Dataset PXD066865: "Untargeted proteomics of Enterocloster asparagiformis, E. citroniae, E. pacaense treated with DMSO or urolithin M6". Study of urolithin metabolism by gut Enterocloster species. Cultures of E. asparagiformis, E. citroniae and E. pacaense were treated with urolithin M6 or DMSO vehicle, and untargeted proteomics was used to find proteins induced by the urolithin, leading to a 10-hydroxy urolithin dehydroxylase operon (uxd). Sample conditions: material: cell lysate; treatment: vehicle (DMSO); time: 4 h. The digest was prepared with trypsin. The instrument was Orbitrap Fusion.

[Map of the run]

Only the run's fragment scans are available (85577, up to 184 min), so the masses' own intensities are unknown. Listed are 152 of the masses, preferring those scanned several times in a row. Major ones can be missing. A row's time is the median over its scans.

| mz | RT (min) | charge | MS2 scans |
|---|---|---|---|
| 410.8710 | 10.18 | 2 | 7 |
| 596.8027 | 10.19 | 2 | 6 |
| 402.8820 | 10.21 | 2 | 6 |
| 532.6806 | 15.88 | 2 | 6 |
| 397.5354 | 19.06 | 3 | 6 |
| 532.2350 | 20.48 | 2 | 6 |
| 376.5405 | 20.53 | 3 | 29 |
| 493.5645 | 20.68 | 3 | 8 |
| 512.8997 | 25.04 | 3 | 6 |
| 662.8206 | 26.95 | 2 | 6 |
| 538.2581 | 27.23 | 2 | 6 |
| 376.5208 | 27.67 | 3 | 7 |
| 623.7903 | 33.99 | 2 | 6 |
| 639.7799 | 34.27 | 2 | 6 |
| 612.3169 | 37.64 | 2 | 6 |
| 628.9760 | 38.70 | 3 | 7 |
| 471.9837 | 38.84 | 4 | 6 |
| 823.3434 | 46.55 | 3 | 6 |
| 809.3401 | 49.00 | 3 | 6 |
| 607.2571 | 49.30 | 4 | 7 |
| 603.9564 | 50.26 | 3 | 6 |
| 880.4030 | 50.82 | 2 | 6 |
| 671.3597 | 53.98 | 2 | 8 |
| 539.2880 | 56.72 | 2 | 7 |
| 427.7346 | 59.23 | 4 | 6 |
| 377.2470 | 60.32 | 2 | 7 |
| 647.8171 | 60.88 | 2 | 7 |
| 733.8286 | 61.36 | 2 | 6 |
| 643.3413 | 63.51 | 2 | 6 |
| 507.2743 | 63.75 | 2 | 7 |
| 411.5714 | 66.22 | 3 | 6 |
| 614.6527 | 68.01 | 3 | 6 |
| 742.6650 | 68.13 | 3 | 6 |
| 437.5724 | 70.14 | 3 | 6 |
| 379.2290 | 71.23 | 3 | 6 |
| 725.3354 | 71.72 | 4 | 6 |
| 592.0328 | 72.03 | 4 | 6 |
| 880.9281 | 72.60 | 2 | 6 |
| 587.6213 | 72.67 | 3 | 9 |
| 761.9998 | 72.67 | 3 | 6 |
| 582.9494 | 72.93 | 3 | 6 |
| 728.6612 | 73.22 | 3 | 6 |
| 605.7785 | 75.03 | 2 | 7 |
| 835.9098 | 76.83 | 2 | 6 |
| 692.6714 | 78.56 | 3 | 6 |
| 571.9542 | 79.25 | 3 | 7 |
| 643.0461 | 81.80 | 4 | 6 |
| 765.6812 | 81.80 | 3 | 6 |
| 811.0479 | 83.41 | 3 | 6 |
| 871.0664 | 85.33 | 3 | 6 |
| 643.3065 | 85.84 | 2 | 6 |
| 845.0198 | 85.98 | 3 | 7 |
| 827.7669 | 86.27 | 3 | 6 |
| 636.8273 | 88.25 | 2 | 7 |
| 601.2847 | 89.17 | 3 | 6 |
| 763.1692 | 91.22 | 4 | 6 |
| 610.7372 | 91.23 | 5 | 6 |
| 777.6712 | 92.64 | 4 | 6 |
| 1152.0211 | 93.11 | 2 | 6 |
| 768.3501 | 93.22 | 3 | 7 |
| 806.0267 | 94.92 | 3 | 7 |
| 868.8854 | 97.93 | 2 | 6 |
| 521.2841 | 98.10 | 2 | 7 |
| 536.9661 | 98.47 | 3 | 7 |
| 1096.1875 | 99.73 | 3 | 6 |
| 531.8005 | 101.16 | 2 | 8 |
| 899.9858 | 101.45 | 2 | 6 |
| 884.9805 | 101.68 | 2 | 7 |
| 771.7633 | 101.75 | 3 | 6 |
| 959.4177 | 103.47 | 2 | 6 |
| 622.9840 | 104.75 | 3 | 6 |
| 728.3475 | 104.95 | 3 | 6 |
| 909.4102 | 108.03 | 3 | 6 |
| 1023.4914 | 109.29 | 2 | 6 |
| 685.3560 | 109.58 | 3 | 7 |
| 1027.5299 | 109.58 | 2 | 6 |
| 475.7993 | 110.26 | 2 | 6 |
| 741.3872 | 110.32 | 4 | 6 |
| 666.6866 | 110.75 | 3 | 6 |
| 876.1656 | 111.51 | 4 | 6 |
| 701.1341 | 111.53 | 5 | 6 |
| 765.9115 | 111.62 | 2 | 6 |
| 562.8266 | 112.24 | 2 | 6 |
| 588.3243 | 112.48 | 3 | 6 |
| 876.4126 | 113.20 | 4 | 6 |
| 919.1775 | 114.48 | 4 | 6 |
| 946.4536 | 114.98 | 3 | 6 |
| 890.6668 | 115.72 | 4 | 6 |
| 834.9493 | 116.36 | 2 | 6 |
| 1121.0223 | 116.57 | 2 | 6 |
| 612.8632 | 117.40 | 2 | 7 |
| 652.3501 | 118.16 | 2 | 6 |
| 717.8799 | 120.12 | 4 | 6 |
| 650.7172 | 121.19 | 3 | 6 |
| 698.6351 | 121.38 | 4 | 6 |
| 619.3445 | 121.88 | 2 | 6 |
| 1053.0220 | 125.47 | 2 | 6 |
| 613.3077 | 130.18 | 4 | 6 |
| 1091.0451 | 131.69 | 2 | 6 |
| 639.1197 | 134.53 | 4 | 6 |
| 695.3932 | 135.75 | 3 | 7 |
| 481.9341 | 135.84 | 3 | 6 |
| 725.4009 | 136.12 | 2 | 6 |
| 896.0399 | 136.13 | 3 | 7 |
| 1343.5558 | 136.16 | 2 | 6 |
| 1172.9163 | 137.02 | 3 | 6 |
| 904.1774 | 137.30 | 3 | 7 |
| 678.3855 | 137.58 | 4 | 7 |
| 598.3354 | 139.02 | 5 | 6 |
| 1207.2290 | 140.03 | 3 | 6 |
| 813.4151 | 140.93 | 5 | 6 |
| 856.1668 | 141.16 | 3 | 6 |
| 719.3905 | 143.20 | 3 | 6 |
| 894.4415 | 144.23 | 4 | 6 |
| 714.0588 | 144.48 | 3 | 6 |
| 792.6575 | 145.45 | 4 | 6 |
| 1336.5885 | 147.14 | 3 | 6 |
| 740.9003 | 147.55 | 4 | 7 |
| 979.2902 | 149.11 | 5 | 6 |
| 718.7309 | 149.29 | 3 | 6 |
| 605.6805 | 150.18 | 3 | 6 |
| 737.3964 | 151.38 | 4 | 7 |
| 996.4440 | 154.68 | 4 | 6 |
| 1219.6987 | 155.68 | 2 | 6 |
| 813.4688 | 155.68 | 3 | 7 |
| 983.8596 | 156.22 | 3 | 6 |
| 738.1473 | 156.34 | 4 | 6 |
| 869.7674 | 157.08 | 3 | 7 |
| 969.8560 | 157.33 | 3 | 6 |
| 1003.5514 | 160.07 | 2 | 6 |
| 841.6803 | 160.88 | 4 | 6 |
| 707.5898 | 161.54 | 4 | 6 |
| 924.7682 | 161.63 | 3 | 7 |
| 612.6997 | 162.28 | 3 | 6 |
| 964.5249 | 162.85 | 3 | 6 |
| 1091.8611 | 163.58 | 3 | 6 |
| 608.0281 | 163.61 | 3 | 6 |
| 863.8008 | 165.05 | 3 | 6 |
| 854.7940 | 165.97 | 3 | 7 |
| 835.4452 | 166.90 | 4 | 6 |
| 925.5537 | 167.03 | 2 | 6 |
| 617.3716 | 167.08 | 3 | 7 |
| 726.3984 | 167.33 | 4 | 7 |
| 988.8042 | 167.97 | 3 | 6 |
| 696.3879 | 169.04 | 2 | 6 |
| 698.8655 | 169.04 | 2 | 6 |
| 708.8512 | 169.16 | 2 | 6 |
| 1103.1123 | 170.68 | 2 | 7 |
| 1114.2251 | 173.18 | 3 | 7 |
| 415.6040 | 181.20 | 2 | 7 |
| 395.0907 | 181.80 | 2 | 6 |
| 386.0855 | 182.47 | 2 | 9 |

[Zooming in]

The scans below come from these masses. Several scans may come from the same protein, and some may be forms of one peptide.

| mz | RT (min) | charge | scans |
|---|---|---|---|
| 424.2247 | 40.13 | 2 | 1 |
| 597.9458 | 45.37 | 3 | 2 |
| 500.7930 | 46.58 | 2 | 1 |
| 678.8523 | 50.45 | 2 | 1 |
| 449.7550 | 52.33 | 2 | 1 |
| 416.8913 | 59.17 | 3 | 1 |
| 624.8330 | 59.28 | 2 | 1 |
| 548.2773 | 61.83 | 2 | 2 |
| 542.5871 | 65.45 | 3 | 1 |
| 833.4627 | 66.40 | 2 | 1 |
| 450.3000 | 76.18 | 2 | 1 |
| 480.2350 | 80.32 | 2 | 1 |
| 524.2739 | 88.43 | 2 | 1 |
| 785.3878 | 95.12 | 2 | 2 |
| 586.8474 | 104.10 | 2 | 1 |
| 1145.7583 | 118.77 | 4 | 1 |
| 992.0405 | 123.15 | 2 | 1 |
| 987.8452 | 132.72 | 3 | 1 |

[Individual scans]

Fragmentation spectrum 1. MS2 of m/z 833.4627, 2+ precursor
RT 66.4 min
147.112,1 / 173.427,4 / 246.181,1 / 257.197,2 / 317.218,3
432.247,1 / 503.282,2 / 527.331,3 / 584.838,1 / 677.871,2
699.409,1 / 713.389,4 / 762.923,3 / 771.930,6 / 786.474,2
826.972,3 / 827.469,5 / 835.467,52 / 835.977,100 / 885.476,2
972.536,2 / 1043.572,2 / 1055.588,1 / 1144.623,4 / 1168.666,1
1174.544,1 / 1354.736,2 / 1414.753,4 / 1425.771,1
Best candidate: unidentified

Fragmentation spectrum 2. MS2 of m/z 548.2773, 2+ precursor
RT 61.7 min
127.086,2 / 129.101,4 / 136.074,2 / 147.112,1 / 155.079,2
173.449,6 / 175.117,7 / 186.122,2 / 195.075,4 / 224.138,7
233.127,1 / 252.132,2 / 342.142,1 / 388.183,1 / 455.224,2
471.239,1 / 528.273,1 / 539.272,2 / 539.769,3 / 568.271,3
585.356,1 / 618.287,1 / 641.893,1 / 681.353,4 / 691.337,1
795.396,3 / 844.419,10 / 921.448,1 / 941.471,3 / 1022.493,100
Best candidate: KGDNILEIR with a calcium ion in place of two protons (+37.947 Da) (unlocalised)
ID confidence: weak, 40%
What each peak is:
127.086,2 "?" / 129.101,4 "?" / 136.074,2 "?" / 147.112,1 "?" / 155.079,2 "?"
173.449,6 "?" / 175.117,7 "y1+" / 186.122,2 "b2+" / 195.075,4 "?" / 224.138,7 "?"
233.127,1 "?" / 252.132,2 "?" / 342.142,1 "?" / 388.183,1 "?" / 455.224,2 "?"
471.239,1 "?" / 528.273,1 "b5+" / 539.272,2 "p-H2O++" / 539.769,3 "?" / 568.271,3 "y4+"
585.356,1 "?" / 618.287,1 "?" / 641.893,1 "?" / 681.353,4 "y5+" / 691.337,1 "?"
795.396,3 "y6+" / 844.419,10 "?" / 921.448,1 "?" / 941.471,3 "?" / 1022.493,100 "?"

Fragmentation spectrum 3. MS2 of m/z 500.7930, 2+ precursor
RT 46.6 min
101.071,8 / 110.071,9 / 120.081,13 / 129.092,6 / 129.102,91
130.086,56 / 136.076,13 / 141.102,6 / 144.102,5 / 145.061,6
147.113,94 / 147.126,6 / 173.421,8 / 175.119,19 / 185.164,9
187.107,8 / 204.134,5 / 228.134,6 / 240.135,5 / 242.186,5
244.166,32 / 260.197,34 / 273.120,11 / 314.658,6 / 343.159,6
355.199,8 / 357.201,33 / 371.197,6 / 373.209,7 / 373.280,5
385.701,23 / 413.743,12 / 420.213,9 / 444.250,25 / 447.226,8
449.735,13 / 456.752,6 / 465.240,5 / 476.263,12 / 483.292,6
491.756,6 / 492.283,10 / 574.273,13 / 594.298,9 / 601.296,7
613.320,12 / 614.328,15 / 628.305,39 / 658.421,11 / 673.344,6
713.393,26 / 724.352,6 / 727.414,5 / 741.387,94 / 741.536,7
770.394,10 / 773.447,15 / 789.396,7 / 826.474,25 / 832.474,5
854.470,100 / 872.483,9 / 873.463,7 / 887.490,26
Best candidate: INDREILK
ID confidence: very strong, 99%
What each peak is:
101.071,8 "?" / 110.071,9 "?" / 120.081,13 "?" / 129.092,6 "?" / 129.102,91 "y1-H2O+"
130.086,56 "y1-NH3+" / 136.076,13 "?" / 141.102,6 "?" / 144.102,5 "?" / 145.061,6 "?"
147.113,94 "y1+" / 147.126,6 "?" / 173.421,8 "?" / 175.119,19 "?" / 185.164,9 "?"
187.107,8 "?" / 204.134,5 "?" / 228.134,6 "b2+" / 240.135,5 "?" / 242.186,5 "y2-H2O+"
244.166,32 "?" / 260.197,34 "y2+" / 273.120,11 "?" / 314.658,6 "b5++" / 343.159,6 "b3+"
355.199,8 "?" / 357.201,33 "?" / 371.197,6 "b6++" / 373.209,7 "?" / 373.280,5 "y3+"
385.701,23 "?" / 413.743,12 "?" / 420.213,9 "?" / 444.250,25 "y7++" / 447.226,8 "?"
449.735,13 "?" / 456.752,6 "?" / 465.240,5 "?" / 476.263,12 "?" / 483.292,6 "?"
491.756,6 "?" / 492.283,10 "p-NH3++" / 574.273,13 "?" / 594.298,9 "?" / 601.296,7 "?"
613.320,12 "?" / 614.328,15 "?" / 628.305,39 "b5+" / 658.421,11 "y5+" / 673.344,6 "?"
713.393,26 "a6+" / 724.352,6 "b6-NH3+" / 727.414,5 "?" / 741.387,94 "b6+" / 741.536,7 "?"
770.394,10 "?" / 773.447,15 "y6+" / 789.396,7 "?" / 826.474,25 "a7+" / 832.474,5 "?"
854.470,100 "b7+" / 872.483,9 "?" / 873.463,7 "?" / 887.490,26 "y7+"

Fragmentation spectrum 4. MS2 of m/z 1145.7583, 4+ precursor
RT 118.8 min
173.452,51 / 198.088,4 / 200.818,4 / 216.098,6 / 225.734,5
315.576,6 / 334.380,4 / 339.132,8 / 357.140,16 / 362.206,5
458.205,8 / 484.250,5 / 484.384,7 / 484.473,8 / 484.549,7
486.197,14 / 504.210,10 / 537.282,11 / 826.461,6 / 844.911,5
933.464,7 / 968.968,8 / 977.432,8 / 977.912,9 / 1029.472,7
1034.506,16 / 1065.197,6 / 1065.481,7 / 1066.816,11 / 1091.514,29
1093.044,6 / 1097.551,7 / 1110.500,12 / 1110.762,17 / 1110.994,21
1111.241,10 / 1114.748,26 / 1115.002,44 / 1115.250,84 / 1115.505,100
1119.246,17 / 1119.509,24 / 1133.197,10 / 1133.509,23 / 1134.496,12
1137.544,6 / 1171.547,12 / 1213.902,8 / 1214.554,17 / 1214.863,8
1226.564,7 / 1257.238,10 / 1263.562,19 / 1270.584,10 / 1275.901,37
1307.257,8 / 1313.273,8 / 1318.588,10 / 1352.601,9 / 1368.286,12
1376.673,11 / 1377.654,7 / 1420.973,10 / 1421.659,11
Best candidate: unassigned

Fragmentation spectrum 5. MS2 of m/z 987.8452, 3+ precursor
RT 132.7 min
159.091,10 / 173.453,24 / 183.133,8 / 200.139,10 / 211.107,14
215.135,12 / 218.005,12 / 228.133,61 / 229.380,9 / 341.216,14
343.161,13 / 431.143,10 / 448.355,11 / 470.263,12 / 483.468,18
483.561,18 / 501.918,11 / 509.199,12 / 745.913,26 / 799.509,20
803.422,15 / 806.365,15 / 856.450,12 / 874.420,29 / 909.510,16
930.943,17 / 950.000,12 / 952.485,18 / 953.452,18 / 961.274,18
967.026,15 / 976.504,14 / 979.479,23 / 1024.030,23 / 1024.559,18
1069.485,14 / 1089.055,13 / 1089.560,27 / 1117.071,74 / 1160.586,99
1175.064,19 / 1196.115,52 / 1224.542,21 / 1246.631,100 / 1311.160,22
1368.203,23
Best candidate: LNLETASGENDLVDSGLRYDLTLPLSR
ID confidence: strong, 90%
What each peak is:
159.091,10 "?" / 173.453,24 "?" / 183.133,8 "?" / 200.139,10 "a2+" / 211.107,14 "b2-NH3+"
215.135,12 "?" / 218.005,12 "?" / 228.133,61 "b2+" / 229.380,9 "?" / 341.216,14 "b3+"
343.161,13 "int(NDL)" / 431.143,10 "?" / 448.355,11 "?" / 470.263,12 "b4+" / 483.468,18 "?"
483.561,18 "?" / 501.918,11 "?" / 509.199,12 "?" / 745.913,26 "y13++" / 799.509,20 "y7+"
803.422,15 "y14++" / 806.365,15 "?" / 856.450,12 "?" / 874.420,29 "?" / 909.510,16 "y16++"
930.943,17 "?" / 950.000,12 "?" / 952.485,18 "?" / 953.452,18 "?" / 961.274,18 "?"
967.026,15 "y17++" / 976.504,14 "?" / 979.479,23 "?" / 1024.030,23 "y18++" / 1024.559,18 "?"
1069.485,14 "?" / 1089.055,13 "?" / 1089.560,27 "?" / 1117.071,74 "y20++" / 1160.586,99 "y21++"
1175.064,19 "?" / 1196.115,52 "y22++" / 1224.542,21 "?" / 1246.631,100 "y23++" / 1311.160,22 "y24++"
1368.203,23 "?"

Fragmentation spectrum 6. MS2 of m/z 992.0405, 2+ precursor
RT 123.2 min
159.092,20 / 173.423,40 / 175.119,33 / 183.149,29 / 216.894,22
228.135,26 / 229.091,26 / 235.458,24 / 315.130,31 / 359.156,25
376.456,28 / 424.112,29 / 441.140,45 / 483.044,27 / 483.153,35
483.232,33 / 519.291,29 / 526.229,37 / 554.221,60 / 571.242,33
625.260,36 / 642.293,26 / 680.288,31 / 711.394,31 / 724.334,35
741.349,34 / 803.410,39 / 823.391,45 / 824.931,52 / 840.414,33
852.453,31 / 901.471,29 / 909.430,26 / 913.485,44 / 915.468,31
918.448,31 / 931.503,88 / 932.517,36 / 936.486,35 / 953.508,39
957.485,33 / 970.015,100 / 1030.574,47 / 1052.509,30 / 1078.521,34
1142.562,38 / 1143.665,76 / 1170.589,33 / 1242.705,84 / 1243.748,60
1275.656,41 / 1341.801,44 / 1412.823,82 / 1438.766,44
Best candidate: GGNDNIAVVLVKPLESGVTT
ID confidence: strong, 90%
What each peak is:
159.092,20 "?" / 173.423,40 "?" / 175.119,33 "?" / 183.149,29 "?" / 216.894,22 "?"
228.135,26 "int(NI)" / 229.091,26 "b3+" / 235.458,24 "?" / 315.130,31 "?" / 359.156,25 "?"
376.456,28 "?" / 424.112,29 "?" / 441.140,45 "b5-NH3+" / 483.044,27 "?" / 483.153,35 "?"
483.232,33 "?" / 519.291,29 "?" / 526.229,37 "?" / 554.221,60 "b6-NH3+" / 571.242,33 "b6+"
625.260,36 "b7-NH3+" / 642.293,26 "b7+" / 680.288,31 "?" / 711.394,31 "?" / 724.334,35 "b8-NH3+"
741.349,34 "b8+" / 803.410,39 "y8+" / 823.391,45 "b9-NH3+" / 824.931,52 "?" / 840.414,33 "b9+"
852.453,31 "?" / 901.471,29 "?" / 909.430,26 "?" / 913.485,44 "y9-H2O+" / 915.468,31 "?"
918.448,31 "?" / 931.503,88 "y9+" / 932.517,36 "b19++" / 936.486,35 "b10-NH3+" / 953.508,39 "b10+"
957.485,33 "?" / 970.015,100 "?" / 1030.574,47 "y10+" / 1052.509,30 "?" / 1078.521,34 "?"
1142.562,38 "?" / 1143.665,76 "y11+" / 1170.589,33 "?" / 1242.705,84 "y12+" / 1243.748,60 "?"
1275.656,41 "?" / 1341.801,44 "y13+" / 1412.823,82 "y14+" / 1438.766,44 "?"

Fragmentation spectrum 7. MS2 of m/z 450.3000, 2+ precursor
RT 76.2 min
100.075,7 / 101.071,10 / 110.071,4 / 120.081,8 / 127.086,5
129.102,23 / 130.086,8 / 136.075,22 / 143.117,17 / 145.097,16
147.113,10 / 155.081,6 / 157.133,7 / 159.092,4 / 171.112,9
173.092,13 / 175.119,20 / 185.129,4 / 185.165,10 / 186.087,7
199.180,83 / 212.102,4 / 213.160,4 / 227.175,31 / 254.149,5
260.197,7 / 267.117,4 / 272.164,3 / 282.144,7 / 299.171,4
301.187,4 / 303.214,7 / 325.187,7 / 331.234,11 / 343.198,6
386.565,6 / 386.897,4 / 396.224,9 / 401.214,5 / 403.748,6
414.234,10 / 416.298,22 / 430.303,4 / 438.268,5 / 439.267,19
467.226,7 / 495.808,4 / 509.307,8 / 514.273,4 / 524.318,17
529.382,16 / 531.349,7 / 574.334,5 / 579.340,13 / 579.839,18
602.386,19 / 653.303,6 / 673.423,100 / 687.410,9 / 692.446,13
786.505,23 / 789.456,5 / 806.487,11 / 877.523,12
Best candidate: ILAATVALK
ID confidence: very strong, 99%
What each peak is:
100.075,7 "?" / 101.071,10 "?" / 110.071,4 "?" / 120.081,8 "?" / 127.086,5 "?"
129.102,23 "y1-H2O+" / 130.086,8 "y1-NH3+" / 136.075,22 "?" / 143.117,17 "?" / 145.097,16 "?"
147.113,10 "y1+" / 155.081,6 "?" / 157.133,7 "?" / 159.092,4 "?" / 171.112,9 "?"
173.092,13 "?" / 175.119,20 "?" / 185.129,4 "?" / 185.165,10 "?" / 186.087,7 "?"
199.180,83 "a2+" / 212.102,4 "?" / 213.160,4 "?" / 227.175,31 "b2+" / 254.149,5 "?"
260.197,7 "y2+" / 267.117,4 "?" / 272.164,3 "?" / 282.144,7 "?" / 299.171,4 "?"
301.187,4 "?" / 303.214,7 "?" / 325.187,7 "?" / 331.234,11 "y3+" / 343.198,6 "int(AATV)"
386.565,6 "?" / 386.897,4 "?" / 396.224,9 "?" / 401.214,5 "?" / 403.748,6 "?"
414.234,10 "?" / 416.298,22 "?" / 430.303,4 "y4+" / 438.268,5 "?" / 439.267,19 "?"
467.226,7 "?" / 495.808,4 "?" / 509.307,8 "?" / 514.273,4 "?" / 524.318,17 "?"
529.382,16 "?" / 531.349,7 "y5+" / 574.334,5 "?" / 579.340,13 "?" / 579.839,18 "?"
602.386,19 "y6+" / 653.303,6 "?" / 673.423,100 "y7+" / 687.410,9 "?" / 692.446,13 "?"
786.505,23 "y8+" / 789.456,5 "?" / 806.487,11 "?" / 877.523,12 "?"

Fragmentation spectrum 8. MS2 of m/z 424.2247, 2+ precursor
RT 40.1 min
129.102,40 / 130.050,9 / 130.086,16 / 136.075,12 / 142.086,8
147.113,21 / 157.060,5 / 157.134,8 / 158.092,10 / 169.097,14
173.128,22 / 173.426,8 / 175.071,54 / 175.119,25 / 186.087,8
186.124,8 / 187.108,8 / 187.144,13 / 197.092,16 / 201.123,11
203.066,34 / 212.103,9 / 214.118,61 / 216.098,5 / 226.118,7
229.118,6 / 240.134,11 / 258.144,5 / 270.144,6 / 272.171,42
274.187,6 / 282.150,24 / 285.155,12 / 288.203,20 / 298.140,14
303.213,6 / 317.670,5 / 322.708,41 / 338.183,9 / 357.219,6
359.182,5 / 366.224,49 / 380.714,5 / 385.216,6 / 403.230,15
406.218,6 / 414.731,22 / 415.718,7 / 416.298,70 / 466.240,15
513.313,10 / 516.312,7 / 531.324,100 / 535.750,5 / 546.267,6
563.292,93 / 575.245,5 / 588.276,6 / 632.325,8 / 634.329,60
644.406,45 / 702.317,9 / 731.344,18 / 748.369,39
Best candidate: VNAPQYR
ID confidence: very strong, 99%
What each peak is:
129.102,40 "?" / 130.050,9 "?" / 130.086,16 "?" / 136.075,12 "imm Y" / 142.086,8 "?"
147.113,21 "?" / 157.060,5 "?" / 157.134,8 "?" / 158.092,10 "y1-NH3+" / 169.097,14 "?"
173.128,22 "?" / 173.426,8 "?" / 175.071,54 "?" / 175.119,25 "y1+" / 186.087,8 "?"
186.124,8 "a2+" / 187.108,8 "?" / 187.144,13 "?" / 197.092,16 "b2-NH3+" / 201.123,11 "?"
203.066,34 "?" / 212.103,9 "?" / 214.118,61 "b2+" / 216.098,5 "?" / 226.118,7 "?"
229.118,6 "?" / 240.134,11 "?" / 258.144,5 "?" / 270.144,6 "?" / 272.171,42 "?"
274.187,6 "?" / 282.150,24 "y4++" / 285.155,12 "b3+" / 288.203,20 "?" / 298.140,14 "?"
303.213,6 "?" / 317.670,5 "y5++" / 322.708,41 "?" / 338.183,9 "y2+" / 357.219,6 "?"
359.182,5 "?" / 366.224,49 "?" / 380.714,5 "?" / 385.216,6 "?" / 403.230,15 "?"
406.218,6 "?" / 414.731,22 "?" / 415.718,7 "?" / 416.298,70 "?" / 466.240,15 "y3+"
513.313,10 "?" / 516.312,7 "?" / 531.324,100 "?" / 535.750,5 "?" / 546.267,6 "y4-NH3+"
563.292,93 "y4+" / 575.245,5 "?" / 588.276,6 "?" / 632.325,8 "?" / 634.329,60 "y5+"
644.406,45 "?" / 702.317,9 "?" / 731.344,18 "y6-NH3+" / 748.369,39 "y6+"

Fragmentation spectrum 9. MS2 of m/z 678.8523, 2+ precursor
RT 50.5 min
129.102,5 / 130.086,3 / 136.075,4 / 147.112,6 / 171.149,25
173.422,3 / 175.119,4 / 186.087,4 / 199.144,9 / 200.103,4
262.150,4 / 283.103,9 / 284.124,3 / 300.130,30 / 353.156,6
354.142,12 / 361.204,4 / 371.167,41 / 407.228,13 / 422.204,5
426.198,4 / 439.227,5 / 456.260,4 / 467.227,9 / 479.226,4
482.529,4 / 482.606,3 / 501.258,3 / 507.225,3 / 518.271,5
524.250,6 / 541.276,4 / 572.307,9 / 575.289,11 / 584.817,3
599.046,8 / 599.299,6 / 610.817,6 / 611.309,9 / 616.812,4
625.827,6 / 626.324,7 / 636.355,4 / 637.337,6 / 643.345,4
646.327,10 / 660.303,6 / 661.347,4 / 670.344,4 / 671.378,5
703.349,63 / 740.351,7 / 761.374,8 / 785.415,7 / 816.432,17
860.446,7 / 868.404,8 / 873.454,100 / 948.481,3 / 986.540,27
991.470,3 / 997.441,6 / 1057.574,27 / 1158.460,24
Best candidate: NGQPVKASAGQGSR
ID confidence: weak, 50%
What each peak is:
129.102,5 "?" / 130.086,3 "?" / 136.075,4 "?" / 147.112,6 "?" / 171.149,25 "?"
173.422,3 "?" / 175.119,4 "y1+" / 186.087,4 "?" / 199.144,9 "?" / 200.103,4 "?"
262.150,4 "y2+" / 283.103,9 "b3-NH3+" / 284.124,3 "?" / 300.130,30 "b3+" / 353.156,6 "?"
354.142,12 "?" / 361.204,4 "?" / 371.167,41 "?" / 407.228,13 "?" / 422.204,5 "?"
426.198,4 "?" / 439.227,5 "?" / 456.260,4 "?" / 467.227,9 "?" / 479.226,4 "b5-NH3+"
482.529,4 "?" / 482.606,3 "?" / 501.258,3 "?" / 507.225,3 "?" / 518.271,5 "?"
524.250,6 "?" / 541.276,4 "?" / 572.307,9 "?" / 575.289,11 "y6+" / 584.817,3 "?"
599.046,8 "?" / 599.299,6 "?" / 610.817,6 "?" / 611.309,9 "?" / 616.812,4 "?"
625.827,6 "?" / 626.324,7 "?" / 636.355,4 "?" / 637.337,6 "?" / 643.345,4 "?"
646.327,10 "?" / 660.303,6 "?" / 661.347,4 "?" / 670.344,4 "p-NH3++" / 671.378,5 "?"
703.349,63 "?" / 740.351,7 "?" / 761.374,8 "?" / 785.415,7 "?" / 816.432,17 "?"
860.446,7 "?" / 868.404,8 "?" / 873.454,100 "?" / 948.481,3 "?" / 986.540,27 "?"
991.470,3 "?" / 997.441,6 "?" / 1057.574,27 "y11+" / 1158.460,24 "?"

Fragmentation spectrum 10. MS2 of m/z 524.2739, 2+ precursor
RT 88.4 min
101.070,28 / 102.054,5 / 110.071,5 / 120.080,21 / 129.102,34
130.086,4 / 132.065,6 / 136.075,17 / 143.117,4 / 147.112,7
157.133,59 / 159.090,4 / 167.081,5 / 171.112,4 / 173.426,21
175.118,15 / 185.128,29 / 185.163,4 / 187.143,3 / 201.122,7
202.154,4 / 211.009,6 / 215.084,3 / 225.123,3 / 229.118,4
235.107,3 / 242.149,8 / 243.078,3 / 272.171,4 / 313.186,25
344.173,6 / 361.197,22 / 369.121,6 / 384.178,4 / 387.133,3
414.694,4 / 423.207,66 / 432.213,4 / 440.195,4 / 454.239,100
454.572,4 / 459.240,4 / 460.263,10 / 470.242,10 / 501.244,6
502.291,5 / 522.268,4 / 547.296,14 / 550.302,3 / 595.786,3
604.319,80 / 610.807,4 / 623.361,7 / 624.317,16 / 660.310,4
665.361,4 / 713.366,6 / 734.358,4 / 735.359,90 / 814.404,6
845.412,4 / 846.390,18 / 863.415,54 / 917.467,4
Best candidate: ALQMGSVWR
ID confidence: very strong, 99%
What each peak is:
101.070,28 "imm Q" / 102.054,5 "?" / 110.071,5 "?" / 120.080,21 "?" / 129.102,34 "?"
130.086,4 "?" / 132.065,6 "?" / 136.075,17 "?" / 143.117,4 "?" / 147.112,7 "?"
157.133,59 "a2+" / 159.090,4 "imm W" / 167.081,5 "?" / 171.112,4 "?" / 173.426,21 "?"
175.118,15 "y1+" / 185.128,29 "b2+" / 185.163,4 "?" / 187.143,3 "?" / 201.122,7 "?"
202.154,4 "?" / 211.009,6 "?" / 215.084,3 "?" / 225.123,3 "?" / 229.118,4 "?"
235.107,3 "?" / 242.149,8 "int(LQ)" / 243.078,3 "?" / 272.171,4 "?" / 313.186,25 "b3+"
344.173,6 "y2-NH3+" / 361.197,22 "y2+" / 369.121,6 "?" / 384.178,4 "?" / 387.133,3 "?"
414.694,4 "?" / 423.207,66 "y7-H2O++" / 432.213,4 "y7++" / 440.195,4 "?" / 454.239,100 "?"
454.572,4 "?" / 459.240,4 "?" / 460.263,10 "y3+" / 470.242,10 "?" / 501.244,6 "b5+"
502.291,5 "?" / 522.268,4 "?" / 547.296,14 "y4+" / 550.302,3 "?" / 595.786,3 "?"
604.319,80 "y5+" / 610.807,4 "?" / 623.361,7 "?" / 624.317,16 "?" / 660.310,4 "?"
665.361,4 "?" / 713.366,6 "?" / 734.358,4 "?" / 735.359,90 "y6+" / 814.404,6 "?"
845.412,4 "y7-H2O+" / 846.390,18 "y7-NH3+" / 863.415,54 "y7+" / 917.467,4 "?"

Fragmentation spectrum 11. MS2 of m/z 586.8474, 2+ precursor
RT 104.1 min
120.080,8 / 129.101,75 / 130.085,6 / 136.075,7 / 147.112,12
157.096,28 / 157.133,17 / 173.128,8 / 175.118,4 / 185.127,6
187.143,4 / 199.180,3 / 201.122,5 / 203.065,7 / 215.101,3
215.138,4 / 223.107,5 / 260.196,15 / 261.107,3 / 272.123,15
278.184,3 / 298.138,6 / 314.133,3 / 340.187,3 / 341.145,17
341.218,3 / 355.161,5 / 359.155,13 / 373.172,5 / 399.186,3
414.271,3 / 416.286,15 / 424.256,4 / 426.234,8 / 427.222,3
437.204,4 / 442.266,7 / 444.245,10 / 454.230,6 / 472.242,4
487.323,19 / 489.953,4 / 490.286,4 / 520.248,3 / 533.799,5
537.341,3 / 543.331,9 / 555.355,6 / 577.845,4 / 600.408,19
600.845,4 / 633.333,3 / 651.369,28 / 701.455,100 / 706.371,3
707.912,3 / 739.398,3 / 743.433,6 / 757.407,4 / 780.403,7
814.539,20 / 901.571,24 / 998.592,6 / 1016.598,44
Best candidate: GVDSITLAGVIK
ID confidence: very strong, 99%
What each peak is:
120.080,8 "?" / 129.101,75 "a2+" / 130.085,6 "y1-NH3+" / 136.075,7 "?" / 147.112,12 "y1+"
157.096,28 "b2+" / 157.133,17 "int(LA-CO)" / 173.128,8 "int(SI-CO)" / 175.118,4 "?" / 185.127,6 "int(LA)"
187.143,4 "int(IT-CO)" / 199.180,3 "?" / 201.122,5 "int(SI)" / 203.065,7 "int(DS)" / 215.101,3 "int(VD)"
215.138,4 "int(IT)" / 223.107,5 "?" / 260.196,15 "y2+" / 261.107,3 "?" / 272.123,15 "b3+"
278.184,3 "?" / 298.138,6 "?" / 314.133,3 "?" / 340.187,3 "?" / 341.145,17 "b4-H2O+"
341.218,3 "int(LAGV)" / 355.161,5 "?" / 359.155,13 "b4+" / 373.172,5 "?" / 399.186,3 "?"
414.271,3 "?" / 416.286,15 "y4+" / 424.256,4 "?" / 426.234,8 "?" / 427.222,3 "?"
437.204,4 "?" / 442.266,7 "?" / 444.245,10 "a5+" / 454.230,6 "b5-H2O+" / 472.242,4 "b5+"
487.323,19 "y5+" / 489.953,4 "?" / 490.286,4 "?" / 520.248,3 "?" / 533.799,5 "?"
537.341,3 "?" / 543.331,9 "?" / 555.355,6 "?" / 577.845,4 "p-H2O++" / 600.408,19 "y6+"
600.845,4 "?" / 633.333,3 "?" / 651.369,28 "?" / 701.455,100 "y7+" / 706.371,3 "?"
707.912,3 "?" / 739.398,3 "b8-H2O+" / 743.433,6 "?" / 757.407,4 "b8+" / 780.403,7 "?"
814.539,20 "y8+" / 901.571,24 "y9+" / 998.592,6 "y10-H2O+" / 1016.598,44 "y10+"

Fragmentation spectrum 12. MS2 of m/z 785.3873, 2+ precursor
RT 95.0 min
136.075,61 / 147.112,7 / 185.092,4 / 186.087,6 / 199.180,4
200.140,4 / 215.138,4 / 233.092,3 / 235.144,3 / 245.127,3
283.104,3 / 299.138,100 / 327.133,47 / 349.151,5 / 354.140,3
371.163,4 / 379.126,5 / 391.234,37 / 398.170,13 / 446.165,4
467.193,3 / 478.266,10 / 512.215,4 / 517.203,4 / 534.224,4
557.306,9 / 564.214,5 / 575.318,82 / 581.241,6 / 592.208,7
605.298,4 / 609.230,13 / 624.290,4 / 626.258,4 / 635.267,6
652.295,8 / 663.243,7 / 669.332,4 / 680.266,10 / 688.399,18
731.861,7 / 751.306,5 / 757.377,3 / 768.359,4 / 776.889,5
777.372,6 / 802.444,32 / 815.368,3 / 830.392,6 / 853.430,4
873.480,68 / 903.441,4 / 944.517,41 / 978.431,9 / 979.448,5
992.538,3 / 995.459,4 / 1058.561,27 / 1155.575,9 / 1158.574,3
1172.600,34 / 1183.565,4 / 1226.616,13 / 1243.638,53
Best candidate: YYANNAANLPSPFK
ID confidence: very strong, 99%
What each peak is:
136.075,61 "imm Y" / 147.112,7 "y1+" / 185.092,4 "int(PS)" / 186.087,6 "int(AN)" / 199.180,4 "?"
200.140,4 "?" / 215.138,4 "?" / 233.092,3 "?" / 235.144,3 "?" / 245.127,3 "int(PF)"
283.104,3 "?" / 299.138,100 "a2+" / 327.133,47 "b2+" / 349.151,5 "int(YAN)" / 354.140,3 "?"
371.163,4 "int(ANNA)" / 379.126,5 "?" / 391.234,37 "y3+" / 398.170,13 "b3+" / 446.165,4 "?"
467.193,3 "?" / 478.266,10 "y4+" / 512.215,4 "b4+" / 517.203,4 "?" / 534.224,4 "?"
557.306,9 "y5-H2O+" / 564.214,5 "?" / 575.318,82 "y5+" / 581.241,6 "?" / 592.208,7 "?"
605.298,4 "?" / 609.230,13 "b5-NH3+" / 624.290,4 "?" / 626.258,4 "b5+" / 635.267,6 "?"
652.295,8 "?" / 663.243,7 "?" / 669.332,4 "?" / 680.266,10 "b6-NH3+" / 688.399,18 "y6+"
731.861,7 "?" / 751.306,5 "b7-NH3+" / 757.377,3 "?" / 768.359,4 "?" / 776.889,5 "?"
777.372,6 "?" / 802.444,32 "y7+" / 815.368,3 "?" / 830.392,6 "?" / 853.430,4 "?"
873.480,68 "y8+" / 903.441,4 "?" / 944.517,41 "y9+" / 978.431,9 "b9-NH3+" / 979.448,5 "?"
992.538,3 "?" / 995.459,4 "b9+" / 1058.561,27 "y10+" / 1155.575,9 "y11-NH3+" / 1158.574,3 "?"
1172.600,34 "y11+" / 1183.565,4 "?" / 1226.616,13 "y12-NH3+" / 1243.638,53 "y12+"

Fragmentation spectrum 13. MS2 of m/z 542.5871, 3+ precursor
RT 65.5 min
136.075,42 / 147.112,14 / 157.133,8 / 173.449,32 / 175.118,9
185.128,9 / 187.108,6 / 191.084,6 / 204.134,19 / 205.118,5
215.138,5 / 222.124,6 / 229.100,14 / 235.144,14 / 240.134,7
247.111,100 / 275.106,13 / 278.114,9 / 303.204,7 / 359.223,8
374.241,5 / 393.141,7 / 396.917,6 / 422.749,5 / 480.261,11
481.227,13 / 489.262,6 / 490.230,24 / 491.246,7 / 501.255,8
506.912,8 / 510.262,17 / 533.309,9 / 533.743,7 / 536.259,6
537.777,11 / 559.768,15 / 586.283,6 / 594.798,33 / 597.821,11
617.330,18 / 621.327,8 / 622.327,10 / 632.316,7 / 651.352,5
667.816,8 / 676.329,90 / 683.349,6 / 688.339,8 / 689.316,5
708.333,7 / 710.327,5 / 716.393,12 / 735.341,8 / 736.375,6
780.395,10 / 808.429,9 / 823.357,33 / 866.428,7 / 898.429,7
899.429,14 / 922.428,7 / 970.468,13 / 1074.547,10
Best candidate: C[+58.0055]IYNDDKVNEAVGK
ID confidence: strong, 90%
What each peak is:
136.075,42 "imm Y" / 147.112,14 "y1+" / 157.133,8 "?" / 173.449,32 "?" / 175.118,9 "?"
185.128,9 "?" / 187.108,6 "y2-NH3+" / 191.084,6 "?" / 204.134,19 "y2+" / 205.118,5 "?"
215.138,5 "?" / 222.124,6 "?" / 229.100,14 "?" / 235.144,14 "?" / 240.134,7 "?"
247.111,100 "a2+" / 275.106,13 "b2+" / 278.114,9 "int(YN)" / 303.204,7 "y3+" / 359.223,8 "?"
374.241,5 "y4+" / 393.141,7 "int(YND)" / 396.917,6 "?" / 422.749,5 "y8++" / 480.261,11 "y9++"
481.227,13 "?" / 489.262,6 "?" / 490.230,24 "?" / 491.246,7 "?" / 501.255,8 "?"
506.912,8 "?" / 510.262,17 "?" / 533.309,9 "?" / 533.743,7 "?" / 536.259,6 "?"
537.777,11 "y10++" / 559.768,15 "?" / 586.283,6 "y11-NH3++" / 594.798,33 "y11++" / 597.821,11 "?"
617.330,18 "y6+" / 621.327,8 "?" / 622.327,10 "?" / 632.316,7 "?" / 651.352,5 "?"
667.816,8 "y12-NH3++" / 676.329,90 "y12++" / 683.349,6 "?" / 688.339,8 "?" / 689.316,5 "?"
708.333,7 "?" / 710.327,5 "?" / 716.393,12 "y7+" / 735.341,8 "?" / 736.375,6 "?"
780.395,10 "?" / 808.429,9 "?" / 823.357,33 "?" / 866.428,7 "?" / 898.429,7 "?"
899.429,14 "?" / 922.428,7 "?" / 970.468,13 "?" / 1074.547,10 "y10+"

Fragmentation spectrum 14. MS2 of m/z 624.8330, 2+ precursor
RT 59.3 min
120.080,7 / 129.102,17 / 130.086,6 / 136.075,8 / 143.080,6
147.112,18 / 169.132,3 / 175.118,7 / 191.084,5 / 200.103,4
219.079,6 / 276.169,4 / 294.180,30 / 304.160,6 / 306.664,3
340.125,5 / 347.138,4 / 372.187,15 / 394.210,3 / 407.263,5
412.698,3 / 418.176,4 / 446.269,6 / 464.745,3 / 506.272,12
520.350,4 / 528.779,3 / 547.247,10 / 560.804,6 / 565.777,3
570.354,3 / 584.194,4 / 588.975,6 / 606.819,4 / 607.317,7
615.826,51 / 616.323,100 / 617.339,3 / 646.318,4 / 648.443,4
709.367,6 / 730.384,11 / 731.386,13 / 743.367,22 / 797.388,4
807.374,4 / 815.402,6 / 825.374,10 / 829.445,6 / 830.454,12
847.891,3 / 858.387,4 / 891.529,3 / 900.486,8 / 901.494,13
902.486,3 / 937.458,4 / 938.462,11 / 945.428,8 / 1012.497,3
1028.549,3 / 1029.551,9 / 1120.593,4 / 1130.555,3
Best candidate: QGGDNEKLIFK
ID confidence: very strong, 99%
What each peak is:
120.080,7 "imm F" / 129.102,17 "y1-H2O+" / 130.086,6 "y1-NH3+" / 136.075,8 "?" / 143.080,6 "?"
147.112,18 "y1+" / 169.132,3 "?" / 175.118,7 "?" / 191.084,5 "?" / 200.103,4 "?"
219.079,6 "?" / 276.169,4 "y2-H2O+" / 294.180,30 "y2+" / 304.160,6 "?" / 306.664,3 "?"
340.125,5 "b4-H2O+" / 347.138,4 "?" / 372.187,15 "int(NEK)" / 394.210,3 "?" / 407.263,5 "y3+"
412.698,3 "b8-H2O++" / 418.176,4 "?" / 446.269,6 "y7++" / 464.745,3 "?" / 506.272,12 "?"
520.350,4 "y4+" / 528.779,3 "?" / 547.247,10 "?" / 560.804,6 "y10++" / 565.777,3 "?"
570.354,3 "?" / 584.194,4 "b6-NH3+" / 588.975,6 "?" / 606.819,4 "?" / 607.317,7 "?"
615.826,51 "p-H2O++" / 616.323,100 "p-NH3++" / 617.339,3 "?" / 646.318,4 "?" / 648.443,4 "y5+"
709.367,6 "?" / 730.384,11 "?" / 731.386,13 "?" / 743.367,22 "?" / 797.388,4 "?"
807.374,4 "?" / 815.402,6 "?" / 825.374,10 "b8-NH3+" / 829.445,6 "?" / 830.454,12 "?"
847.891,3 "?" / 858.387,4 "?" / 891.529,3 "y7+" / 900.486,8 "?" / 901.494,13 "?"
902.486,3 "?" / 937.458,4 "b9-H2O+" / 938.462,11 "b9-NH3+" / 945.428,8 "?" / 1012.497,3 "?"
1028.549,3 "?" / 1029.551,9 "?" / 1120.593,4 "y10+" / 1130.555,3 "?"
Likely co-fragmented peptide: YKDHGTIISDPVQDER, 3+, precursor 624.97. Ions: y1+ 175.118, y2+ 304.160, y4+ 547.247, y5+ 646.318, y6+ 743.367, b7+ 815.402, y8+ 945.428

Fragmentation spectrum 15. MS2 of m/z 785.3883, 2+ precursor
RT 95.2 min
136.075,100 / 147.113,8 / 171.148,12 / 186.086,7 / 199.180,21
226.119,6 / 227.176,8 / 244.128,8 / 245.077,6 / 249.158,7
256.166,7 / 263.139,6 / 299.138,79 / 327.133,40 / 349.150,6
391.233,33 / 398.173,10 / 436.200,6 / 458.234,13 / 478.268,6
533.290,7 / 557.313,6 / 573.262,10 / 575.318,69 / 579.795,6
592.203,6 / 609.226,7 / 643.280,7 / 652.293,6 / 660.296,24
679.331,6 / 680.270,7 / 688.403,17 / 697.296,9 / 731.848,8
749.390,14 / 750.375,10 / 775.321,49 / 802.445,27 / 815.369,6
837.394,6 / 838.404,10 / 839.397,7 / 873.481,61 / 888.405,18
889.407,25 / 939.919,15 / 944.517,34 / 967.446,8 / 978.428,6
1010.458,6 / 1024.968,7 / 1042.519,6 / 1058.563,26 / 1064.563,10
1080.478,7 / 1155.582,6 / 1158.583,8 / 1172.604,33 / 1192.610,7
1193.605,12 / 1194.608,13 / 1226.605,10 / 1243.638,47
Same precursor as scan 12 and at about the same time. Recurring here: that scan's y5+, y6+, y7+, y8+, y9+, y10+, y11+ and y12+.
Best candidate: YYANNAANLPSPFK
ID confidence: very strong, 99%
What each peak is:
136.075,100 "imm Y" / 147.113,8 "y1+" / 171.148,12 "?" / 186.086,7 "int(AN)" / 199.180,21 "?"
226.119,6 "?" / 227.176,8 "?" / 244.128,8 "?" / 245.077,6 "?" / 249.158,7 "?"
256.166,7 "?" / 263.139,6 "?" / 299.138,79 "a2+" / 327.133,40 "b2+" / 349.150,6 "int(YAN)"
391.233,33 "y3+" / 398.173,10 "b3+" / 436.200,6 "?" / 458.234,13 "?" / 478.268,6 "y4+"
533.290,7 "?" / 557.313,6 "y5-H2O+" / 573.262,10 "?" / 575.318,69 "y5+" / 579.795,6 "?"
592.203,6 "?" / 609.226,7 "b5-NH3+" / 643.280,7 "?" / 652.293,6 "?" / 660.296,24 "?"
679.331,6 "?" / 680.270,7 "b6-NH3+" / 688.403,17 "y6+" / 697.296,9 "b6+" / 731.848,8 "?"
749.390,14 "?" / 750.375,10 "?" / 775.321,49 "?" / 802.445,27 "y7+" / 815.369,6 "?"
837.394,6 "?" / 838.404,10 "?" / 839.397,7 "?" / 873.481,61 "y8+" / 888.405,18 "?"
889.407,25 "?" / 939.919,15 "?" / 944.517,34 "y9+" / 967.446,8 "?" / 978.428,6 "b9-NH3+"
1010.458,6 "?" / 1024.968,7 "?" / 1042.519,6 "?" / 1058.563,26 "y10+" / 1064.563,10 "?"
1080.478,7 "?" / 1155.582,6 "y11-NH3+" / 1158.583,8 "?" / 1172.604,33 "y11+" / 1192.610,7 "?"
1193.605,12 "?" / 1194.608,13 "?" / 1226.605,10 "y12-NH3+" / 1243.638,47 "y12+"

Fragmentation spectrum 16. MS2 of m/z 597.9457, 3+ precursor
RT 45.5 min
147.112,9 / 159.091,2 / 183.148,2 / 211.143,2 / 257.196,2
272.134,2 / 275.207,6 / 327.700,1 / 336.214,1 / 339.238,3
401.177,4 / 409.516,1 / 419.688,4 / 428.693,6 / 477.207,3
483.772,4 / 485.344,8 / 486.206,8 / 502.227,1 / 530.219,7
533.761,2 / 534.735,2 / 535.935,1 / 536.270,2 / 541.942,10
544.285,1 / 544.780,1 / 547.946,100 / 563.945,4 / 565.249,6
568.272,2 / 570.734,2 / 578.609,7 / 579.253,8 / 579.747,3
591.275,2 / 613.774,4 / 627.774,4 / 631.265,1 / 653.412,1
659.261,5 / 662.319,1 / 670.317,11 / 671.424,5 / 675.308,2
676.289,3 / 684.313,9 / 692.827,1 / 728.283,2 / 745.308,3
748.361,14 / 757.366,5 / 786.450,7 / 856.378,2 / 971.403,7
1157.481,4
Best candidate: no peptide assigned

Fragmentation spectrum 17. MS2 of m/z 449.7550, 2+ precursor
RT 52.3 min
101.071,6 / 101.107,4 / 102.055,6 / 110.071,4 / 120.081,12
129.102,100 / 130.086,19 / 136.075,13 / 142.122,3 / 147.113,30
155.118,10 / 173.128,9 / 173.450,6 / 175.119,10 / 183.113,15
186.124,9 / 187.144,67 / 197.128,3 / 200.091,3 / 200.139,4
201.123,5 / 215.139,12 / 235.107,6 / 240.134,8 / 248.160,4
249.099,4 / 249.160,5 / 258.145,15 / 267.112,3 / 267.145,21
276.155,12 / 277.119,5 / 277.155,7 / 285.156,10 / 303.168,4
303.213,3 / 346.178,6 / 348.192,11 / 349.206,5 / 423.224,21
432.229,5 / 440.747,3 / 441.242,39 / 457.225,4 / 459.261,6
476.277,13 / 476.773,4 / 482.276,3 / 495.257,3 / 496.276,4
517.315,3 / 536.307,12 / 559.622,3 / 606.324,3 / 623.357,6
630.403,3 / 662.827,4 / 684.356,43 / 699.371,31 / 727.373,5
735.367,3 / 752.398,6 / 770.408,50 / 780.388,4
Best candidate: KAYLFEK
ID confidence: very strong, 99%
What each peak is:
101.071,6 "?" / 101.107,4 "a1+" / 102.055,6 "imm E" / 110.071,4 "?" / 120.081,12 "imm F"
129.102,100 "y1-H2O+" / 130.086,19 "y1-NH3+" / 136.075,13 "imm Y" / 142.122,3 "?" / 147.113,30 "y1+"
155.118,10 "?" / 173.128,9 "?" / 173.450,6 "?" / 175.119,10 "?" / 183.113,15 "b2-NH3+"
186.124,9 "?" / 187.144,67 "?" / 197.128,3 "?" / 200.091,3 "?" / 200.139,4 "b2+"
201.123,5 "?" / 215.139,12 "?" / 235.107,6 "int(AY)" / 240.134,8 "?" / 248.160,4 "?"
249.099,4 "?" / 249.160,5 "int(YL-CO)" / 258.145,15 "y2-H2O+" / 267.112,3 "?" / 267.145,21 "?"
276.155,12 "y2+" / 277.119,5 "int(FE)" / 277.155,7 "int(YL)" / 285.156,10 "?" / 303.168,4 "?"
303.213,3 "?" / 346.178,6 "b3-NH3+" / 348.192,11 "int(AYL)" / 349.206,5 "?" / 423.224,21 "y3+"
432.229,5 "?" / 440.747,3 "p-H2O++" / 441.242,39 "p-NH3++" / 457.225,4 "?" / 459.261,6 "b4-NH3+"
476.277,13 "?" / 476.773,4 "?" / 482.276,3 "?" / 495.257,3 "int(AYLF)" / 496.276,4 "?"
517.315,3 "?" / 536.307,12 "y4+" / 559.622,3 "?" / 606.324,3 "b5-NH3+" / 623.357,6 "b5+"
630.403,3 "?" / 662.827,4 "?" / 684.356,43 "?" / 699.371,31 "y5+" / 727.373,5 "?"
735.367,3 "b6-NH3+" / 752.398,6 "b6+" / 770.408,50 "y6+" / 780.388,4 "?"

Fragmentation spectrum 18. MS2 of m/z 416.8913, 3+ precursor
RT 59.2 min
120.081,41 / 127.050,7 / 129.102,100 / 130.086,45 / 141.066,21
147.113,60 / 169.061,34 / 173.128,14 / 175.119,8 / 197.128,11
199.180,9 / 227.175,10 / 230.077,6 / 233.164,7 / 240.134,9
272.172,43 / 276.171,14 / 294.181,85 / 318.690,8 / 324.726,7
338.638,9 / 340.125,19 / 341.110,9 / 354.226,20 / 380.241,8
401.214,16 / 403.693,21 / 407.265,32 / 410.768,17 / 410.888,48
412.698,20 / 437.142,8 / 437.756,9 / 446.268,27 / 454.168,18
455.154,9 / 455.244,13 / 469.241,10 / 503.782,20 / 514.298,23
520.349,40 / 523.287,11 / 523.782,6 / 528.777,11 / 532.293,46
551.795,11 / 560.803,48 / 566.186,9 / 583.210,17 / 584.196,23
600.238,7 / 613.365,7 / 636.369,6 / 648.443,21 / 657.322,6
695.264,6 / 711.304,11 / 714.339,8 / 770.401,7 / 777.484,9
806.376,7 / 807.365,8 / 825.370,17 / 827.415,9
The same neutral mass as scan 14, in a different charge state and at about the same time. The peaks in common include that scan's y1+, y2+, y3+, y4+, y5+, y7++ and y10++.
Best candidate: QGGDNEKLIFK
ID confidence: very strong, 99%
What each peak is:
120.081,41 "imm F" / 127.050,7 "?" / 129.102,100 "y1-H2O+" / 130.086,45 "y1-NH3+" / 141.066,21 "?"
147.113,60 "y1+" / 169.061,34 "b2-NH3+" / 173.128,14 "?" / 175.119,8 "?" / 197.128,11 "?"
199.180,9 "int(LI-CO)" / 227.175,10 "int(LI)" / 230.077,6 "int(DN)" / 233.164,7 "?" / 240.134,9 "?"
272.172,43 "?" / 276.171,14 "y2-H2O+" / 294.181,85 "y2+" / 318.690,8 "?" / 324.726,7 "y5++"
338.638,9 "?" / 340.125,19 "b4-H2O+" / 341.110,9 "b4-NH3+" / 354.226,20 "?" / 380.241,8 "y6-H2O++"
401.214,16 "?" / 403.693,21 "?" / 407.265,32 "y3+" / 410.768,17 "?" / 410.888,48 "p-H2O+++"
412.698,20 "b8-H2O++" / 437.142,8 "?" / 437.756,9 "y7-NH3++" / 446.268,27 "y7++" / 454.168,18 "b5-H2O+"
455.154,9 "b5-NH3+" / 455.244,13 "?" / 469.241,10 "b9-H2O++" / 503.782,20 "y8++" / 514.298,23 "?"
520.349,40 "y4+" / 523.287,11 "y9-H2O++" / 523.782,6 "y9-NH3++" / 528.777,11 "?" / 532.293,46 "y9++"
551.795,11 "y10-H2O++" / 560.803,48 "y10++" / 566.186,9 "?" / 583.210,17 "b6-H2O+" / 584.196,23 "b6-NH3+"
600.238,7 "?" / 613.365,7 "?" / 636.369,6 "?" / 648.443,21 "y5+" / 657.322,6 "?"
695.264,6 "?" / 711.304,11 "b7-H2O+" / 714.339,8 "?" / 770.401,7 "?" / 777.484,9 "y6+"
806.376,7 "?" / 807.365,8 "?" / 825.370,17 "b8-NH3+" / 827.415,9 "?"

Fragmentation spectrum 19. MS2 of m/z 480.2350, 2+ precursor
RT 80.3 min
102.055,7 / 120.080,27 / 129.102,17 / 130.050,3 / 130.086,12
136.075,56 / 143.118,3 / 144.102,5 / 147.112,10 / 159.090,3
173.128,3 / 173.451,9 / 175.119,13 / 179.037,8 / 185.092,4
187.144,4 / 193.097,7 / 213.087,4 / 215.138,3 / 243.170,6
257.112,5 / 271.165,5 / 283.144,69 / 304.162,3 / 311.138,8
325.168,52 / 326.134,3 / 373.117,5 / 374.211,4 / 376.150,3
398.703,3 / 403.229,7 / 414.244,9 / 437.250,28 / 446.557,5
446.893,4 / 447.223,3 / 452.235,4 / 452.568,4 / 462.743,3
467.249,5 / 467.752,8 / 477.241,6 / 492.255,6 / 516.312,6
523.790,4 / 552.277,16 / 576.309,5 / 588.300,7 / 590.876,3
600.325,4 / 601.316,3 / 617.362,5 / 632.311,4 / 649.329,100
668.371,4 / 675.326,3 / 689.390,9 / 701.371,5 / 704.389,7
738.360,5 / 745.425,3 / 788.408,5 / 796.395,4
Best candidate: YFPDYVR
ID confidence: strong, 95%
What each peak is:
102.055,7 "?" / 120.080,27 "imm F" / 129.102,17 "?" / 130.050,3 "?" / 130.086,12 "?"
136.075,56 "imm Y" / 143.118,3 "?" / 144.102,5 "?" / 147.112,10 "?" / 159.090,3 "?"
173.128,3 "?" / 173.451,9 "?" / 175.119,13 "y1+" / 179.037,8 "?" / 185.092,4 "int(PD-CO)"
187.144,4 "?" / 193.097,7 "?" / 213.087,4 "int(PD)" / 215.138,3 "?" / 243.170,6 "?"
257.112,5 "?" / 271.165,5 "?" / 283.144,69 "a2+" / 304.162,3 "?" / 311.138,8 "b2+"
325.168,52 "y5++" / 326.134,3 "?" / 373.117,5 "?" / 374.211,4 "?" / 376.150,3 "int(PDY)"
398.703,3 "y6++" / 403.229,7 "?" / 414.244,9 "?" / 437.250,28 "y3+" / 446.557,5 "?"
446.893,4 "?" / 447.223,3 "?" / 452.235,4 "?" / 452.568,4 "?" / 462.743,3 "?"
467.249,5 "?" / 467.752,8 "?" / 477.241,6 "?" / 492.255,6 "?" / 516.312,6 "?"
523.790,4 "?" / 552.277,16 "y4+" / 576.309,5 "?" / 588.300,7 "?" / 590.876,3 "?"
600.325,4 "?" / 601.316,3 "?" / 617.362,5 "?" / 632.311,4 "?" / 649.329,100 "y5+"
668.371,4 "?" / 675.326,3 "?" / 689.390,9 "?" / 701.371,5 "?" / 704.389,7 "?"
738.360,5 "?" / 745.425,3 "?" / 788.408,5 "?" / 796.395,4 "y6+"

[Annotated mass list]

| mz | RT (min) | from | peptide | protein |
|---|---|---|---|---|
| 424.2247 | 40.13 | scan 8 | VNAPQYR | ATP-binding cassette domain-containing protein (A0A3E2VQ46) |
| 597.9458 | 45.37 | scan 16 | unlabelled | - |
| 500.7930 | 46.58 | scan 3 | INDREILK | Histidine--tRNA ligase (A0ABV2G312) |
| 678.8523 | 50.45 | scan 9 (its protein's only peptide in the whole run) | NGQPVKASAGQGSR (only a guess) | YgiQ family radical SAM protein (A0A3E2VHS3), if the peptide is right (rests on one peptide) |
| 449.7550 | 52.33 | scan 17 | KAYLFEK | Histidine--tRNA ligase (A0ABV2G312) |
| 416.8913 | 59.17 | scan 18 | QGGDNEKLIFK | Histidine--tRNA ligase (A0ABV2G312) |
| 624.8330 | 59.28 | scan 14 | QGGDNEKLIFK | Histidine--tRNA ligase (A0ABV2G312) |
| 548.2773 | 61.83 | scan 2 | KGDNILEIR with a calcium ion in place of two protons (+37.947 Da); the site is not settled (only a guess) | ATP-binding cassette domain-containing protein (A0A3E2VQ46), if the peptide is right |
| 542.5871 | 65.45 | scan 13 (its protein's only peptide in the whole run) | C[+58.0055]IYNDDKVNEAVGK | Flavodoxin family protein (A0ABV1DBE0) (rests on one peptide) |
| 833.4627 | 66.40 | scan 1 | unlabelled | - |
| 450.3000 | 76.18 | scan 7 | ILAATVALK | accC |
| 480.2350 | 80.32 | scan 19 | YFPDYVR | accC |
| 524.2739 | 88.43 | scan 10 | ALQMGSVWR | Histidine--tRNA ligase (A0ABV2G312) |
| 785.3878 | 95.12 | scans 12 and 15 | YYANNAANLPSPFK | Histidine--tRNA ligase (A0ABV2G312) |
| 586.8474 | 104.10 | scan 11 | GVDSITLAGVIK | Histidine--tRNA ligase (A0ABV2G312) |
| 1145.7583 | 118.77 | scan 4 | unlabelled | - |
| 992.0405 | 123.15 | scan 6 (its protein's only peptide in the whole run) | GGNDNIAVVLVKPLESGVTT | Protein phosphatase 2C (C0D9B8) (rests on one peptide) |
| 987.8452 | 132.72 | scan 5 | LNLETASGENDLVDSGLRYDLTLPLSR | Histidine--tRNA ligase (A0ABV2G312) |

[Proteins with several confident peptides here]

- Scans 3, 5, 10, 11, 12, 14, 15, 17 and 18: 7 peptides of Histidine--tRNA ligase (ABID13_004284, A0ABV2G312, Enterocloster citroniae). These scans cover residues 56-66, 74-123, 175-182 and 357-375 of its 421 residues.
- Scans 7 and 19: 2 peptides of Biotin carboxylase (accC, C0CVY8, [Clostridium] asparagiforme). These scans cover residues 66-74 and 444-450 of its 450 residues.